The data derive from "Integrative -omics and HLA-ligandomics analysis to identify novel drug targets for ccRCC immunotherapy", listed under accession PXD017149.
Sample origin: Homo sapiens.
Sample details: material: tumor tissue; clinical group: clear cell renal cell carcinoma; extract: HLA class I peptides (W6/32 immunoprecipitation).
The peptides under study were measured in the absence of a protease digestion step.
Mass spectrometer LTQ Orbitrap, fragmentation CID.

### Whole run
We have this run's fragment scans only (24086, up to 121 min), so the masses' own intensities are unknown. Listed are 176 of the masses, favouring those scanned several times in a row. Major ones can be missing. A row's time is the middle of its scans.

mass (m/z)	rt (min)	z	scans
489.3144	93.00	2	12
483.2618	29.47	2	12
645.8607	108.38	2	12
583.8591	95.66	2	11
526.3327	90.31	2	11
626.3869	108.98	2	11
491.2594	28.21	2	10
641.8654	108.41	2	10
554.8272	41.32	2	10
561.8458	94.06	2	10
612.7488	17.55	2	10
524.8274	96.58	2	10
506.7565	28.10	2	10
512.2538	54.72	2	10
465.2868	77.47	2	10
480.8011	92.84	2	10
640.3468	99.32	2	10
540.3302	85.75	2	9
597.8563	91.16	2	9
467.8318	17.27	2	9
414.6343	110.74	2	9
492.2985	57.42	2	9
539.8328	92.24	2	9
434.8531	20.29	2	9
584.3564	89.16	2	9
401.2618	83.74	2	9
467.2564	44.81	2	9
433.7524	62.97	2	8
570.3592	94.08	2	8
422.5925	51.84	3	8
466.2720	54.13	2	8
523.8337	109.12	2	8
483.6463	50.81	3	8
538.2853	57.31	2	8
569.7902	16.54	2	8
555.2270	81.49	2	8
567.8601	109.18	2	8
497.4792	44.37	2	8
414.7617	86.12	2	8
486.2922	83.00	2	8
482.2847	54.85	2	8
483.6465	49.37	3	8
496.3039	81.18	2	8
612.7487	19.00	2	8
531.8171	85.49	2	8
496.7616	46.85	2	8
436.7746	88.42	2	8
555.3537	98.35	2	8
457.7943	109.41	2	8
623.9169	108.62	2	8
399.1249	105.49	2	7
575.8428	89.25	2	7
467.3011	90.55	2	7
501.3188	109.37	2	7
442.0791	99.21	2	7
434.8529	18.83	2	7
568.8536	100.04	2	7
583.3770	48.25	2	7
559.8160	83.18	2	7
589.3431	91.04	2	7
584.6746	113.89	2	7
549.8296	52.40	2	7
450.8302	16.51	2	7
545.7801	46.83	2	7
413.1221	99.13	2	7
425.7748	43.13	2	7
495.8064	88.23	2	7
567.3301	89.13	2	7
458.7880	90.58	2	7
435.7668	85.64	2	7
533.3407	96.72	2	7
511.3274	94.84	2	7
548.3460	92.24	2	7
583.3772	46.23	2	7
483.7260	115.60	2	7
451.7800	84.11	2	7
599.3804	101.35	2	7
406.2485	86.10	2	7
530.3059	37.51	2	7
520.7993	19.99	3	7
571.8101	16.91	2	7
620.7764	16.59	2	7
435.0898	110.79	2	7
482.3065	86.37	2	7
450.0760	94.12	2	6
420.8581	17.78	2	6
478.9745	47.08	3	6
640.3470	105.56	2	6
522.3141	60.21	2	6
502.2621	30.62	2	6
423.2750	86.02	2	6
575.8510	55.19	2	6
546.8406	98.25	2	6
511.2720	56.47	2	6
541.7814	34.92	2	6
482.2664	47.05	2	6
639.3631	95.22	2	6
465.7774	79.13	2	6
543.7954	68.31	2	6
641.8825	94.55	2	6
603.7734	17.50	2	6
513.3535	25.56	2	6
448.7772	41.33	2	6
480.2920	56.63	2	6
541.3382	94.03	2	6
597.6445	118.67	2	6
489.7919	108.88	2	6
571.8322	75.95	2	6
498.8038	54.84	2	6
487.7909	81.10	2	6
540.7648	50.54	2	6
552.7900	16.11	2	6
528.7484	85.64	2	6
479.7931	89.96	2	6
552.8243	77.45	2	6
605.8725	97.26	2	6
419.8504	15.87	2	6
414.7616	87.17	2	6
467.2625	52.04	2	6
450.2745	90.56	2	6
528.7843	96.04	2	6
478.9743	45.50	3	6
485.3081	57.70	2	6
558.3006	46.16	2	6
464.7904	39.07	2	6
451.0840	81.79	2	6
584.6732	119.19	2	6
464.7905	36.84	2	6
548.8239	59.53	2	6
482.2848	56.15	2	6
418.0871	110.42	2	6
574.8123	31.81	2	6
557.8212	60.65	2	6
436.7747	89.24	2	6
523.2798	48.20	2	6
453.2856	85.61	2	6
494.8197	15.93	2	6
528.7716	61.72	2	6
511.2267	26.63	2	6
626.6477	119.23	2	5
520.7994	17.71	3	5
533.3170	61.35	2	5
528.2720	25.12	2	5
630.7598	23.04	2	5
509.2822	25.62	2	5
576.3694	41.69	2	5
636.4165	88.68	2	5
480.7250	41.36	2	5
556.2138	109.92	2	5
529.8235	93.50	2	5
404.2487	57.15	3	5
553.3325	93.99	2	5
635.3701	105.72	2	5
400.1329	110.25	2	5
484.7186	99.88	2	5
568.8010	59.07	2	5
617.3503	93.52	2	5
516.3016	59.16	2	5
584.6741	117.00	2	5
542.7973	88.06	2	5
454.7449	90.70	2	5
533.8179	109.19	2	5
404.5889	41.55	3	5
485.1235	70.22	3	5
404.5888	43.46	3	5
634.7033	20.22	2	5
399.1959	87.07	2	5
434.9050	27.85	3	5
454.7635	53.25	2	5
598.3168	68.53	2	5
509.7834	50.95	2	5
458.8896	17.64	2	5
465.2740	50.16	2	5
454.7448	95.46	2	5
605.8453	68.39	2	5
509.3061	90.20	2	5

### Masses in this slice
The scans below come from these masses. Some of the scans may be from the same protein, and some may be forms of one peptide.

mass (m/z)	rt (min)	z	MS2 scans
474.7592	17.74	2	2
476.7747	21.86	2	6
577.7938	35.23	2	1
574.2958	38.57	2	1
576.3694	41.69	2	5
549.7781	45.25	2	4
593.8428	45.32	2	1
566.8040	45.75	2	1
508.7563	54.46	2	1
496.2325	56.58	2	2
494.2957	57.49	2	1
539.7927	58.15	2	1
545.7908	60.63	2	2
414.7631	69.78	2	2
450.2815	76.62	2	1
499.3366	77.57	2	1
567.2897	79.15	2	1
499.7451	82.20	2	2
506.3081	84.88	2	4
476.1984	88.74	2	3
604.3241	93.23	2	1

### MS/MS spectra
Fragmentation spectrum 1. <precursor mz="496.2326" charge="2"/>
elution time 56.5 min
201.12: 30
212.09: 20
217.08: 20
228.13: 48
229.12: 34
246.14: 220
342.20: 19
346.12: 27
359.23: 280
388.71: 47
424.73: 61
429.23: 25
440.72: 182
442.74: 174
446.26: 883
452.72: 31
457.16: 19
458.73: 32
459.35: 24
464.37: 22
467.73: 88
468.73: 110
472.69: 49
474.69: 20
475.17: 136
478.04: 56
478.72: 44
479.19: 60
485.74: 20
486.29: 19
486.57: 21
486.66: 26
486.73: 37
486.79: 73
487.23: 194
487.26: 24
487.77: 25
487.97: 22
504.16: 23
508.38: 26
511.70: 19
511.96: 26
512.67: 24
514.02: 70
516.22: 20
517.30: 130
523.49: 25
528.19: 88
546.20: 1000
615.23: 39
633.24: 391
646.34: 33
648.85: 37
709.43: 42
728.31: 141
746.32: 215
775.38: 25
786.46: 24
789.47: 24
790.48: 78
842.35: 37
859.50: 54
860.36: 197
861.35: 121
Candidates:
#1 SEEEASINL, probability 99%
From: Fructose-bisphosphate aldolase A (ALDOA, P04075)
Fragment ions: y2+ 246.14, y3+ 359.23, y4+ 446.26, y5+ 517.30, y6+ 646.34, y7+ 775.38, b2+ 217.08, b3+ 346.12, b4+ 475.17, b5+ 546.20, b6+ 633.24, b7+ 746.32, b8+ 860.36, y2-H2O+ 228.13, y2-NH3+ 229.12, y3-NH3+ 342.20, y4-NH3+ 429.23, b4-H2O+ 457.16, b5-H2O+ 528.19, b6-H2O+ 615.23, b7-H2O+ 728.31, b8-H2O+ 842.35, precursor-H2O++ 487.23, internal SI 201.12

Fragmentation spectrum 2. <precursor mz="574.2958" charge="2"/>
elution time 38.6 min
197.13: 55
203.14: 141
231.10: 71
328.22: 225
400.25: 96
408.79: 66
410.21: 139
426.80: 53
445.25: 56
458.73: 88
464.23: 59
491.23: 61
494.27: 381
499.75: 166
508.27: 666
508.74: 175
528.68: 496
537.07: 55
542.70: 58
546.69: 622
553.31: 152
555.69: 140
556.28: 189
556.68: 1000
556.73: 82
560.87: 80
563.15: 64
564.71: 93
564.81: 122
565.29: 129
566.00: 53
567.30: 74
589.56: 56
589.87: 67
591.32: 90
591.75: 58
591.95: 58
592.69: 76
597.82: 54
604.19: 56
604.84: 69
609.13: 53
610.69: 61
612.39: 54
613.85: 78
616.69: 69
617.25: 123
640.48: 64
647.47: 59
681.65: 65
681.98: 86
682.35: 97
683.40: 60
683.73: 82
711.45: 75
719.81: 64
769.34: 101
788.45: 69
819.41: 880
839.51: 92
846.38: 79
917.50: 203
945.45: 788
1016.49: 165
Candidates:
#1 TEEEQKTVAL, probability 99%
From: GTPase IMAP family member 7 (GIMAP7, Q8NHV1)
Fragment ions: y2+ 203.14, y7+ 788.45, y8+ 917.50, b2+ 231.10, b5+ 617.25, b7+ 846.38, b8+ 945.45, b9+ 1016.49, b9++ 508.74, b8-H2O++ 464.23, b9-H2O++ 499.75, precursor-H2O++ 565.29, internal KTVA 400.25
Probable second peptide in the scan: RVAPEEHPVL, charge 2, m/z 573.82; its peaks: y3+ 328.22, b5+ 553.31, b6+ 682.35, b7+ 819.41

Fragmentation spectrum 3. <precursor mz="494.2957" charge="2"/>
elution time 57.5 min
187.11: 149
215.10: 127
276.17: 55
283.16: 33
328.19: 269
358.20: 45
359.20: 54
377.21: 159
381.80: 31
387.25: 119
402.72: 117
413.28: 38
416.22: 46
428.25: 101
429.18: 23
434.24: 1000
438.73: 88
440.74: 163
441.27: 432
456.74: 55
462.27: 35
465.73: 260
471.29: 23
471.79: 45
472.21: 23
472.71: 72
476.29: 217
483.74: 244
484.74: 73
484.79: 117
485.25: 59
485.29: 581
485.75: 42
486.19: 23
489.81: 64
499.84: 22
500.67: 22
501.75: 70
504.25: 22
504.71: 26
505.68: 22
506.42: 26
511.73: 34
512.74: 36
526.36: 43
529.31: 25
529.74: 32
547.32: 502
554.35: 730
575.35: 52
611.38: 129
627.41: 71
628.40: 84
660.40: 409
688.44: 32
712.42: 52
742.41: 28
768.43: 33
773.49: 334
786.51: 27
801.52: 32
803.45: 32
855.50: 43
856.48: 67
Candidates:
#1 DVILIGTTR, probability 99%
From: Echinoderm microtubule-associated protein-like 1 (EML1, O00423)
Fragment ions: y2+ 276.17, y3+ 377.21, y4+ 434.24, y5+ 547.32, y6+ 660.40, y7+ 773.49, y7++ 387.25, b2+ 215.10, b3+ 328.19, b4+ 441.27, b5+ 554.35, b6+ 611.38, b7+ 712.42, y3-H2O+ 359.20, y4-H2O+ 416.22, y5-H2O+ 529.31, a2+ 187.11, a4+ 413.28, a5+ 526.36, precursor-H2O++ 485.29

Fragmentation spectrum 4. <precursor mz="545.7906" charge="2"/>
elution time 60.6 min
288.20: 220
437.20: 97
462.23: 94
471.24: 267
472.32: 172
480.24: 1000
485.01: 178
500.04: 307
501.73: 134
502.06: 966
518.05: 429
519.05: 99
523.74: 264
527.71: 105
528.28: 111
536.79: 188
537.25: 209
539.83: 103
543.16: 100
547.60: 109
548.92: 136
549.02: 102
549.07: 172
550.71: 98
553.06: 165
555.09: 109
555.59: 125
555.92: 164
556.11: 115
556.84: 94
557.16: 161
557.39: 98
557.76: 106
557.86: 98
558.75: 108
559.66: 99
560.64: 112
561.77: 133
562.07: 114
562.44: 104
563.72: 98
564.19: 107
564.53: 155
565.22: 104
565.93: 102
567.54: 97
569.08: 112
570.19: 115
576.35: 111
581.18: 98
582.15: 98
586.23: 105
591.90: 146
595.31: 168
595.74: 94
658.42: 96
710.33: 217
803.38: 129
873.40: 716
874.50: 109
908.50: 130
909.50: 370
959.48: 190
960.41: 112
Candidates:
#1 DTSESVALRL, probability 95%
From: Collagen alpha-1(VI) chain (COL6A1, P12109)
Fragment ions: y2+ 288.20, y4+ 472.32, y6+ 658.42, y8+ 874.50, b8+ 803.38, b9+ 959.48, b9++ 480.24, b9-H2O++ 471.24, precursor-H2O++ 536.79
Probable second peptide in the scan: FAYDGKDYL, charge 2, m/z 546.26; its peaks: y5+ 595.31, y6+ 710.33, y7+ 873.40, b8+ 960.41

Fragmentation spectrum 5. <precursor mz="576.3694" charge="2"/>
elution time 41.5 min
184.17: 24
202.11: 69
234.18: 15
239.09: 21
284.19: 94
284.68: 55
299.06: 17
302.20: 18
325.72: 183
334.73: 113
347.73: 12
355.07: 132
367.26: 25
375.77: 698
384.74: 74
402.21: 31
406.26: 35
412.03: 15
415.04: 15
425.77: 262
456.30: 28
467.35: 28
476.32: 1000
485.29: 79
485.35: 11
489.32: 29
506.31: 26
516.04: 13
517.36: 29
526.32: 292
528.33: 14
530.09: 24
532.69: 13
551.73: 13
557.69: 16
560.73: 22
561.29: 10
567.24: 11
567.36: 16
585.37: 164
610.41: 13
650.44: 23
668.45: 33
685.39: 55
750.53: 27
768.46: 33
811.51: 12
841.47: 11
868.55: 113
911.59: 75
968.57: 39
Candidates: none found

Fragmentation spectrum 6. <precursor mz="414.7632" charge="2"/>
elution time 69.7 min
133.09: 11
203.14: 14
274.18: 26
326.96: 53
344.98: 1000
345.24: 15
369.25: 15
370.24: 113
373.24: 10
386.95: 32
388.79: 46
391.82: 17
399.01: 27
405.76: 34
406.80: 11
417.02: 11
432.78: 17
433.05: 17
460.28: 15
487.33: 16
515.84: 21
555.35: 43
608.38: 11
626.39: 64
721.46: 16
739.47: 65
Candidates:
#1 LLAASVALA, probability 98%
From: Neuronal pentraxin-2 (NPTX2, P47972)
Fragment ions: y2+ 203.14, y3+ 274.18, y4+ 373.24, y5+ 460.28, b4+ 369.25, b6+ 555.35, b7+ 626.39, b8+ 739.47, b7-H2O+ 608.38, b8-H2O+ 721.46, precursor-H2O++ 405.76

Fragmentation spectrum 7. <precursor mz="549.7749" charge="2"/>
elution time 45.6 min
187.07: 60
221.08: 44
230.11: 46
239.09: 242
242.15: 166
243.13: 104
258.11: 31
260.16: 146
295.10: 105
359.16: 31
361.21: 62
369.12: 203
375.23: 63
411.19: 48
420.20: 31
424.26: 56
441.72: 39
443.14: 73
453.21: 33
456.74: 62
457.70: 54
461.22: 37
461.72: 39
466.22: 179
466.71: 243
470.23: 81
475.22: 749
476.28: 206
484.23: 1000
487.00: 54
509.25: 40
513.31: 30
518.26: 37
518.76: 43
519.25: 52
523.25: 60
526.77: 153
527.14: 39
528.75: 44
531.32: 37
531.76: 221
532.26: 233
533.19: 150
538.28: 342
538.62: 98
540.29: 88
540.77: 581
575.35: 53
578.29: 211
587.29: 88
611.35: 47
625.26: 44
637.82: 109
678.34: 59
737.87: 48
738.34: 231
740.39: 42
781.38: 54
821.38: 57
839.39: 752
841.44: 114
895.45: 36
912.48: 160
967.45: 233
Candidates:
#1 GEATEHLTQL, probability 99%
From: Laminin subunit beta-2 (LAMB2, P55268)
Fragment ions: y2+ 260.16, y3+ 361.21, y5+ 611.35, y6+ 740.39, y7+ 841.44, y8+ 912.48, y8++ 456.74, b2+ 187.07, b3+ 258.11, b4+ 359.16, b6+ 625.26, b7+ 738.34, b8+ 839.39, b8++ 420.20, b9+ 967.45, b9++ 484.23, y2-H2O+ 242.15, y2-NH3+ 243.13, y8-NH3+ 895.45, b8-H2O+ 821.38, b8-H2O++ 411.19, b9-H2O++ 475.22, a3+ 230.11, precursor-H2O++ 540.77

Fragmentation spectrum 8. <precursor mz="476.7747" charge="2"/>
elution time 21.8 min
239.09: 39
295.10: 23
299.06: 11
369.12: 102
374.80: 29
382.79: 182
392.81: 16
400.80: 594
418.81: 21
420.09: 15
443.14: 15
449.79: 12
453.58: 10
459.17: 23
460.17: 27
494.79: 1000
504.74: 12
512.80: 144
Candidates: no confident match

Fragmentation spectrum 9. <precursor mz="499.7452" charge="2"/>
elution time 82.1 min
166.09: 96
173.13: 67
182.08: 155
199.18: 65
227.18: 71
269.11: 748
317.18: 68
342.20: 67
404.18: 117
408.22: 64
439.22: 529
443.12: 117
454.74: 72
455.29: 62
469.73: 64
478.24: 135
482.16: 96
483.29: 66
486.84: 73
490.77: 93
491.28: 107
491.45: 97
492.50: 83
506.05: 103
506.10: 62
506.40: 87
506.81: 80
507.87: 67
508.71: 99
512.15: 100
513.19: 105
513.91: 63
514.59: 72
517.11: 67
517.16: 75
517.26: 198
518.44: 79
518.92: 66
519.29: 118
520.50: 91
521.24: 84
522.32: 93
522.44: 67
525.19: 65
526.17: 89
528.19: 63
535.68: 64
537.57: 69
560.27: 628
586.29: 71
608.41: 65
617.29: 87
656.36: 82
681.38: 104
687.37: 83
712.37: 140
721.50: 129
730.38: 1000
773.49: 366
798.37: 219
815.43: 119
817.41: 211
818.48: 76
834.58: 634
Candidates:
#1 SLPDFGISY, probability 99%
From: Fermitin family homolog 3 (FERMT3, Q86UX7)
Fragment ions: y1+ 182.08, y2+ 269.11, y4+ 439.22, y5+ 586.29, y7+ 798.37, b5+ 560.27, b6+ 617.29, b7+ 730.38, b8+ 817.41, b7-H2O+ 712.37, a2+ 173.13
Probable second peptide in the scan: LLGPKVLLF, charge 2, m/z 500.33; its peaks: y1+ 166.09, b2+ 227.18, b6+ 608.41, b7+ 721.50, y7+ 773.49, b8+ 834.58

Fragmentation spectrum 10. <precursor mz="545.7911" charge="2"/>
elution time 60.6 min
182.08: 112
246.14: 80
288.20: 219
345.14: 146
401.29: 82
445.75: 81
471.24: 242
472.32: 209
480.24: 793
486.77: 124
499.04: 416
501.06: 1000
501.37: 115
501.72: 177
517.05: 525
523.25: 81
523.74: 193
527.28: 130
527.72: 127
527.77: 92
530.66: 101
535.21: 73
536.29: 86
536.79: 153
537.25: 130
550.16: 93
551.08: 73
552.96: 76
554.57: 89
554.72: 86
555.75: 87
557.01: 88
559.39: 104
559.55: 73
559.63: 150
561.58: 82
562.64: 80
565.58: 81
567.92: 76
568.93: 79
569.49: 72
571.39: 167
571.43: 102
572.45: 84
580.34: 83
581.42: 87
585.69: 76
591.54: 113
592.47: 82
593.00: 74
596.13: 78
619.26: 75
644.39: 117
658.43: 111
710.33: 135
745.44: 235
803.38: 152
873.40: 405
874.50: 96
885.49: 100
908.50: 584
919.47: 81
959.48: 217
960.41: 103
The same precursor as scan 4 and at about the same time. The peaks in common include that scan's b8+, b9+, b9++, y2+, y4+, y6+ and y8+.
Candidates:
#1 DTSESVALRL, probability 99%
From: Collagen alpha-1(VI) chain (COL6A1, P12109)
Fragment ions: y2+ 288.20, y3+ 401.29, y4+ 472.32, y6+ 658.43, y8+ 874.50, b6+ 619.26, b8+ 803.38, b9+ 959.48, b9++ 480.24, b9-H2O++ 471.24, precursor-H2O++ 536.79

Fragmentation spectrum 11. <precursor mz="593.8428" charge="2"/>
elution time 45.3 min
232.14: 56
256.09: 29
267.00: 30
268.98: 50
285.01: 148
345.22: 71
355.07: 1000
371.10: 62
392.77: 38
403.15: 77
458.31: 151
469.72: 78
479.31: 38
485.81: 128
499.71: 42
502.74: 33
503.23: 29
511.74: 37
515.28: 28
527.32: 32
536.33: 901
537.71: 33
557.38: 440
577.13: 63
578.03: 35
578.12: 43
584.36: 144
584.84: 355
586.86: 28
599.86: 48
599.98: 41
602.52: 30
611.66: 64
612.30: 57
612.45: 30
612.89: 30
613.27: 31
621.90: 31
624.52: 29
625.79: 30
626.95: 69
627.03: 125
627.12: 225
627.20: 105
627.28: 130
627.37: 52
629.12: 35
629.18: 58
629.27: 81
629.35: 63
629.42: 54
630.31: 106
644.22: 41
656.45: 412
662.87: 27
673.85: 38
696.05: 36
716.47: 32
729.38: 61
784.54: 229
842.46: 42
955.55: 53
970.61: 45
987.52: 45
Candidates:
#1 DTGEKVVLIGR, probability 99%
From: Sideroflexin-3 (SFXN3, Q9BWM7)
Fragment ions: y2+ 232.14, y3+ 345.22, y4+ 458.31, y5+ 557.38, y6+ 656.45, y7+ 784.54, y7++ 392.77, y9+ 970.61, y9++ 485.81, y10++ 536.33, b4+ 403.15, b6+ 630.31, b7+ 729.38, b8+ 842.46, b9+ 955.55, y10-H2O++ 527.32, b3-H2O+ 256.09, b6-H2O+ 612.30, precursor-H2O++ 584.84

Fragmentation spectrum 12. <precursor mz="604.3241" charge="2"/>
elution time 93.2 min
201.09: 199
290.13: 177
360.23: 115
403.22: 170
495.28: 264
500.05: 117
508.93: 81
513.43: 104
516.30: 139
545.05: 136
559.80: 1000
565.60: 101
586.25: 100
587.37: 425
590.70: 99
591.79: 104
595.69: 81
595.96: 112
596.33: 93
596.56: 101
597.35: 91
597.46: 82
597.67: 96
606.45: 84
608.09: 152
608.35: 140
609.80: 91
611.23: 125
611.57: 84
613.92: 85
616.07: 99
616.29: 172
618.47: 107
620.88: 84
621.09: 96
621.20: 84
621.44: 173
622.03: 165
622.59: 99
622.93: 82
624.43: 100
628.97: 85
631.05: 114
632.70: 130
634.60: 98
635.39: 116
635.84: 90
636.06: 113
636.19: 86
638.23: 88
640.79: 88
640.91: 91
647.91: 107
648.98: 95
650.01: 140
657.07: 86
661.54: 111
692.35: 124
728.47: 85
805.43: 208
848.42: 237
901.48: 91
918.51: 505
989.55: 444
Candidates:
#1 FLVSNMLLAEA, probability 95%
From: Phosphoinositide-3-kinase-interacting protein 1 (PIK3IP1, Q96FE7)
Fragment ions: y3+ 290.13, y4+ 403.22, y5+ 516.30, y8+ 848.42, b3+ 360.23, b6+ 692.35, b7+ 805.43, b8+ 918.51, b9+ 989.55, y2-H2O+ 201.09, b8-NH3+ 901.48

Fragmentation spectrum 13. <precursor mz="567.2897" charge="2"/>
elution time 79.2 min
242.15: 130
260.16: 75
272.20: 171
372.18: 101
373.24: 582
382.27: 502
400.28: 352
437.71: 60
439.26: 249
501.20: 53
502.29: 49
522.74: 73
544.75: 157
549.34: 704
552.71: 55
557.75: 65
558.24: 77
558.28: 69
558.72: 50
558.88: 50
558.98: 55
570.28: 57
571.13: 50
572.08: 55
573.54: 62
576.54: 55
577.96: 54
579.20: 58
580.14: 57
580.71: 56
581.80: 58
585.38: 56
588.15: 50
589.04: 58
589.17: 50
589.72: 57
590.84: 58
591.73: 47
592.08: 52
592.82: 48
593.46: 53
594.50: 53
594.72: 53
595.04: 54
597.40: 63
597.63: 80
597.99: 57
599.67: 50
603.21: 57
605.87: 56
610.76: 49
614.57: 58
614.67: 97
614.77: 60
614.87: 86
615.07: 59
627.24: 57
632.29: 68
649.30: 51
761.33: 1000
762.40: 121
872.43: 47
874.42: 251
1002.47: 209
Candidates:
#1 LEEPYEIQL, probability 99%
From: Death-associated protein kinase 1 (DAPK1, P53355)
Fragment ions: y2+ 260.16, y3+ 373.24, y4+ 502.29, y6+ 762.40, b3+ 372.18, b5+ 632.29, b6+ 761.33, b7+ 874.42, b8+ 1002.47, y2-H2O+ 242.15, precursor-H2O++ 558.28

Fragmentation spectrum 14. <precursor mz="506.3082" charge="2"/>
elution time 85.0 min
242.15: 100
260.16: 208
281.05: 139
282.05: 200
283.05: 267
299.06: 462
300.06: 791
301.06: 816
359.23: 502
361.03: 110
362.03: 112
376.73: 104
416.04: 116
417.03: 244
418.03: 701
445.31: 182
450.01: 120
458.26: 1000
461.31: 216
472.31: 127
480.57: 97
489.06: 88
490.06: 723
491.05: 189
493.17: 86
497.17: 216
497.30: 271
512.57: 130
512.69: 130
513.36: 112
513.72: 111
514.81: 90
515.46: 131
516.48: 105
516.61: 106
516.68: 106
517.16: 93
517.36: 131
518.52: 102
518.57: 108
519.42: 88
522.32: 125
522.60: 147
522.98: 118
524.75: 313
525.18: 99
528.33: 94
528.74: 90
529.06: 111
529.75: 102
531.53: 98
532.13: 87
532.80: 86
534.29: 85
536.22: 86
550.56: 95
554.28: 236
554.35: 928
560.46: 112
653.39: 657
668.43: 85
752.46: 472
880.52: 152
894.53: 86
Candidates:
#1 IETPVLVQL, probability 99%
From: Period circadian protein homolog 2 (PER2, O15055)
Fragment ions: y2+ 260.16, y3+ 359.23, y4+ 472.31, y6+ 668.43, b6+ 653.39, b7+ 752.46, b8+ 880.52, y2-H2O+ 242.15, y5-NH3+ 554.35, precursor-H2O++ 497.30

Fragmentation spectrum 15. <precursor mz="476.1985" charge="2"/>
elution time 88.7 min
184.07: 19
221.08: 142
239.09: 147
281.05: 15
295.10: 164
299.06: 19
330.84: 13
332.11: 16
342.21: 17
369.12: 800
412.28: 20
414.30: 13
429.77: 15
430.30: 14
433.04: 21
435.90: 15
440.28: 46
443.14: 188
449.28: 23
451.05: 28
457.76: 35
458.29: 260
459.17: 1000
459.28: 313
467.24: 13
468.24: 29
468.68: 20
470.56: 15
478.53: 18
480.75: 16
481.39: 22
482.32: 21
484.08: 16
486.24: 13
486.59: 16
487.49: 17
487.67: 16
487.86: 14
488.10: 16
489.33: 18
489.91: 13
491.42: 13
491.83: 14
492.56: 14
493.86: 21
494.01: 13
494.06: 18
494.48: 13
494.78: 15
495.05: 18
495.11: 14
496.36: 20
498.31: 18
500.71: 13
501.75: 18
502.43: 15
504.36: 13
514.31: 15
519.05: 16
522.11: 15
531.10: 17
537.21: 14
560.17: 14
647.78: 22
Candidates: no peptide assigned

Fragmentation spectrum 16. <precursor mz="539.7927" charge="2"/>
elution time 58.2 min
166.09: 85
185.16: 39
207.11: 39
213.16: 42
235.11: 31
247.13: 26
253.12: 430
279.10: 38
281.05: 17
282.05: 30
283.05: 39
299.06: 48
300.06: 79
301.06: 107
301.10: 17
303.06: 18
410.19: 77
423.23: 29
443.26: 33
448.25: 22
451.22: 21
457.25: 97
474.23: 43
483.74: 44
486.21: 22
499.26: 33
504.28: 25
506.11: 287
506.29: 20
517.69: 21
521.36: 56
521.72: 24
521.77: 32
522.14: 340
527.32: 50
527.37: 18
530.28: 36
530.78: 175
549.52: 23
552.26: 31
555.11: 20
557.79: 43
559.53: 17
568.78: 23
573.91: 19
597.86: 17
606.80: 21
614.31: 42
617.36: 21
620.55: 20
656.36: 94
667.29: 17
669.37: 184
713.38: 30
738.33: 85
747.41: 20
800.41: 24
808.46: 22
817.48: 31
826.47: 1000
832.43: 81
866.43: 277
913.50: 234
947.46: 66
Candidates:
#1 VLKADEGISF, probability 99%
From: Peroxiredoxin-1 (PRDX1, Q06830)
Fragment ions: y1+ 166.09, y2+ 253.12, y4+ 423.23, y5+ 552.26, y6+ 667.29, y7+ 738.33, y8+ 866.43, b2+ 213.16, b5+ 527.32, b6+ 656.36, b7+ 713.38, b8+ 826.47, b9+ 913.50, b9++ 457.25, y2-H2O+ 235.11, b8-H2O+ 808.46, b9-H2O++ 448.25, a2+ 185.16, precursor-H2O++ 530.78

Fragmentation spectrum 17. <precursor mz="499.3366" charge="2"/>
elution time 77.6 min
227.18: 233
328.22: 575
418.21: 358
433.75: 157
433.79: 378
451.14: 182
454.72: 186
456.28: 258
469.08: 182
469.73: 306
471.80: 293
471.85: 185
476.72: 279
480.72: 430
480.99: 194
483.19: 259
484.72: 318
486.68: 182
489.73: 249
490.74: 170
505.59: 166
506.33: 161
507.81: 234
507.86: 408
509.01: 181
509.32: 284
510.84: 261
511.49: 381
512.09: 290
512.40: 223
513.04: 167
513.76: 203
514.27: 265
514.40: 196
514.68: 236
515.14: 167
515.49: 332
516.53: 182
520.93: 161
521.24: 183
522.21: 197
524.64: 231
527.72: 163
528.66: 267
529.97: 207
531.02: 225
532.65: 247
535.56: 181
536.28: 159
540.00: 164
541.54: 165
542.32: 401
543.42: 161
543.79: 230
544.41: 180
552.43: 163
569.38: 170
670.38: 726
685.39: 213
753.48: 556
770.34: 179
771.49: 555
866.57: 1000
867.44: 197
Candidates:
#1 LLLKGDILL, probability 60%
#2 none of these, probability 40%
Fragment ions: y7+ 771.49, b2+ 227.18, b7+ 753.48, b8+ 866.57, b8++ 433.79

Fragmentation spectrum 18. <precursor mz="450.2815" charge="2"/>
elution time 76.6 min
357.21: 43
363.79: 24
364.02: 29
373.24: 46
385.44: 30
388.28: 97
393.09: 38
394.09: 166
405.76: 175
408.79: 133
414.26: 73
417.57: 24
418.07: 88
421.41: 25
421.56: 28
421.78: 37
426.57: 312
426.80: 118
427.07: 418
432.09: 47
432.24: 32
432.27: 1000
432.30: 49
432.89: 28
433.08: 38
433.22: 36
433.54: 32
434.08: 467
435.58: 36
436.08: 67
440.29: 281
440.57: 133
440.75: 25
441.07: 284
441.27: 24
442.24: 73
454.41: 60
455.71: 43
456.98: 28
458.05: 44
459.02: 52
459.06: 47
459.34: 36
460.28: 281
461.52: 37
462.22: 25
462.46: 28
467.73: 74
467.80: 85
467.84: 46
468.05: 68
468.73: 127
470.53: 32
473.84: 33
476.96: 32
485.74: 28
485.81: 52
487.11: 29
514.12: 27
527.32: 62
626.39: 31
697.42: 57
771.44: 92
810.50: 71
Against scan 6, this peptide measures about 71.04 Da heavier. The peaks in common include that scan's y4+ and y5+. Shifted by that mass: that scan's b4+ to 440.29 (b5+ here), b6+ to 626.39 (b7+ here), b7+ to 697.42 (b8+ here), b8+ to 810.50 (b9+ here).
Candidates:
#1 ALLAASVALA, probability 90%
From: Neuronal pentraxin-2 (NPTX2, P47972)
Fragment ions: y4+ 373.24, y5+ 460.28, b5+ 440.29, b6+ 527.32, b7+ 626.39, b8+ 697.42, b9+ 810.50

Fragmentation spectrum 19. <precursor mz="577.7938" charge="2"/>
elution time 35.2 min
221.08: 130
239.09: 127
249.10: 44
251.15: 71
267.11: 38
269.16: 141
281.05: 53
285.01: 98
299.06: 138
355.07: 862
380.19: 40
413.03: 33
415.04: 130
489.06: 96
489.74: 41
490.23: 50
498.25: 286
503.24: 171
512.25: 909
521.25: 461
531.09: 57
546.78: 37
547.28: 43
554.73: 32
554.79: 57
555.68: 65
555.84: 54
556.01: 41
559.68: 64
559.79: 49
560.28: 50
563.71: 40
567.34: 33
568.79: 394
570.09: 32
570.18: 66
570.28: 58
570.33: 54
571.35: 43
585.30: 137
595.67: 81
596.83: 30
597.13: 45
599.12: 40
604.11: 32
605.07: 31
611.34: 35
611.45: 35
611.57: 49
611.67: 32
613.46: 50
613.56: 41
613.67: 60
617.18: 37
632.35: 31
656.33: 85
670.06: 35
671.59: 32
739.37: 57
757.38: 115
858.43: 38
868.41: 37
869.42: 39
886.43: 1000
Candidates:
#1 REIGEATEHL, probability 99%
From: Laminin subunit beta-2 (LAMB2, P55268)
Fragment ions: y2+ 269.16, y5+ 570.28, b5+ 585.30, b6+ 656.33, b7+ 757.38, b8+ 886.43, b9++ 512.25, y2-H2O+ 251.15, y3-H2O+ 380.19, b7-H2O+ 739.37, b8-H2O+ 868.41, b9-H2O++ 503.24, a8+ 858.43, precursor-H2O++ 568.79, internal EH-H2O 249.10, internal EH 267.11, b8-H2O+ M+1 869.42

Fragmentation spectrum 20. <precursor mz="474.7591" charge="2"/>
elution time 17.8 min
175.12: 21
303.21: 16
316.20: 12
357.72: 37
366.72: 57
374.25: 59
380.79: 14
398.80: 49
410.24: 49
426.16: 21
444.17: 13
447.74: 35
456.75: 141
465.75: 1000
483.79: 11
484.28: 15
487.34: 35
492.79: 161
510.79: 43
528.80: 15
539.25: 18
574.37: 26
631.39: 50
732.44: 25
Candidates:
#1 ESTGSIAKR, probability 99%
From: Fructose-bisphosphate aldolase A (ALDOA, P04075)
Fragment ions: y1+ 175.12, y2+ 303.21, y3+ 374.25, y4+ 487.34, y5+ 574.37, y6+ 631.39, y6++ 316.20, y7+ 732.44, y7++ 366.72, y8++ 410.24, y7-H2O++ 357.72, b5-H2O+ 444.17, precursor-H2O++ 465.75

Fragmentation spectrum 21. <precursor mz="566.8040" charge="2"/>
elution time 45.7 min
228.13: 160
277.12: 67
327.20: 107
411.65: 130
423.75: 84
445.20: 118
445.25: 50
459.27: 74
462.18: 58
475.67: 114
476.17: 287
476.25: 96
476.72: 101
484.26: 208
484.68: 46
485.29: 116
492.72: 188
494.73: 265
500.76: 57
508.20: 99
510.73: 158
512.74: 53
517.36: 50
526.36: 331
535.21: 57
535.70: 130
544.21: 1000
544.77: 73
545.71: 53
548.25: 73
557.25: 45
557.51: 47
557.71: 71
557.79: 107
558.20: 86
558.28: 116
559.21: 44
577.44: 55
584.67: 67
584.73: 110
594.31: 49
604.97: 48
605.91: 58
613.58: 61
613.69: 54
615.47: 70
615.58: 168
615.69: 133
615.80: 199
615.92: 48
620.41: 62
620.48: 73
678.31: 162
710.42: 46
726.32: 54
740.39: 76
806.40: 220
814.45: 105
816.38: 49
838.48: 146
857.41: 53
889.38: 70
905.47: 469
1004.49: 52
Candidates:
#1 VQVKGPTQEF, probability 99%
From: Alpha-2-macroglobulin (A2M, P01023)
Fragment ions: y6+ 678.31, y7+ 806.40, y8+ 905.47, b2+ 228.13, b3+ 327.20, b7+ 710.42, b8+ 838.48, b9++ 484.26, y2-H2O+ 277.12, precursor-H2O++ 557.79

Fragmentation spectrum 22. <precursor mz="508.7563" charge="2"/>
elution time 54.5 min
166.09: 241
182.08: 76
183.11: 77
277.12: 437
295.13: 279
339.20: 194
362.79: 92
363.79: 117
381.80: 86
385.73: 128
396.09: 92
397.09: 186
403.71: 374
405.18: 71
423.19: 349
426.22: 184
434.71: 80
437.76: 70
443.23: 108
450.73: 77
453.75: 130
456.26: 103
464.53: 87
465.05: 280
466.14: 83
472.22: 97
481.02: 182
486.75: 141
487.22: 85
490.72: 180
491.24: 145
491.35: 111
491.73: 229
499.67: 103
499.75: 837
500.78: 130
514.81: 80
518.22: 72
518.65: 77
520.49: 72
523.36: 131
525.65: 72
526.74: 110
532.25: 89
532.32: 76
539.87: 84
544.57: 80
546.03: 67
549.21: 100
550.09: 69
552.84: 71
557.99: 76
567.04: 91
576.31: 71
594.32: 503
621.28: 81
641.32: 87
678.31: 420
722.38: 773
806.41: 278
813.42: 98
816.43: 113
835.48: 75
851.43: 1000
Against scan 21, the neutral mass is about 116.10 Da lighter. Recurring here: scan 21's y6+ and y7+. Shifted by that mass, divided by the ion's charge: that scan's b7+ to 594.32 (b6+ here), b8+ to 722.38 (b7+ here), b9++ to 426.22 (b8++ here).
Candidates:
#1 [-17.0265]-QVKGPTQEF, probability 99%
From: Alpha-2-macroglobulin (A2M, P01023)
Fragment ions: y1+ 166.09, y2+ 295.13, y3+ 423.19, y6+ 678.31, y7+ 806.41, y7++ 403.71, b3+ 339.20, b6+ 594.32, b7+ 722.38, b8+ 851.43, b8++ 426.22, y2-H2O+ 277.12, y3-H2O+ 405.18, b6-H2O+ 576.31, a2+ 183.11, precursor-H2O++ 499.75

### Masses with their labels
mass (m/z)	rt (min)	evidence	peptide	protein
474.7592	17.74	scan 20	ESTGSIAKR	ALDOA
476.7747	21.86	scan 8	unknown	-
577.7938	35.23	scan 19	REIGEATEHL	LAMB2
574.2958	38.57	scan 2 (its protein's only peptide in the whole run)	TEEEQKTVAL	GIMAP7 (rests on one peptide)
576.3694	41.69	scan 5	unknown	-
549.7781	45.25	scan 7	GEATEHLTQL	LAMB2
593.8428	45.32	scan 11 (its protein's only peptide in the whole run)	DTGEKVVLIGR	SFXN3 (rests on one peptide)
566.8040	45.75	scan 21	VQVKGPTQEF	A2M
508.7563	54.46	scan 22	[-17.0265]-QVKGPTQEF	A2M
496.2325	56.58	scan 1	SEEEASINL	ALDOA
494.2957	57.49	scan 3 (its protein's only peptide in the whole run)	DVILIGTTR	EML1 (rests on one peptide)
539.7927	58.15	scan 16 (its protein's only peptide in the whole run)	VLKADEGISF	PRDX1 (rests on one peptide)
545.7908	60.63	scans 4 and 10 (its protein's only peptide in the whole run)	DTSESVALRL	COL6A1 (rests on one peptide)
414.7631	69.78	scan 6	LLAASVALA	NPTX2
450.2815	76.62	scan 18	ALLAASVALA	NPTX2
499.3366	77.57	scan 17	LLLKGDILL (uncertain)	-
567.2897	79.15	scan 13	LEEPYEIQL	DAPK1
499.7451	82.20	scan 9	SLPDFGISY	FERMT3
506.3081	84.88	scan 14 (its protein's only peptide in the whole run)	IETPVLVQL	PER2 (rests on one peptide)
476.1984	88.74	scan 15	unknown	-
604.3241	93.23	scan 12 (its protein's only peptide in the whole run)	FLVSNMLLAEA	PIK3IP1 (rests on one peptide)

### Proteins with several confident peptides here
- Scans 1 and 20: 2 peptides of Fructose-bisphosphate aldolase A (ALDOA, P04075). These scans cover residues 35-43 and 276-284 of its 364 residues.
- Scans 6 and 18: 2 peptides of Neuronal pentraxin-2 (NPTX2, P47972). These scans cover residues 3-12 of its 431 residues.
- Scans 7 and 19: 2 peptides of Laminin subunit beta-2 (LAMB2, P55268). These scans cover residues 1267-1279 of its 1798 residues.
- Scans 21 and 22: 2 peptides of Alpha-2-macroglobulin (A2M, P01023). These scans cover residues 105-114 of its 1474 residues.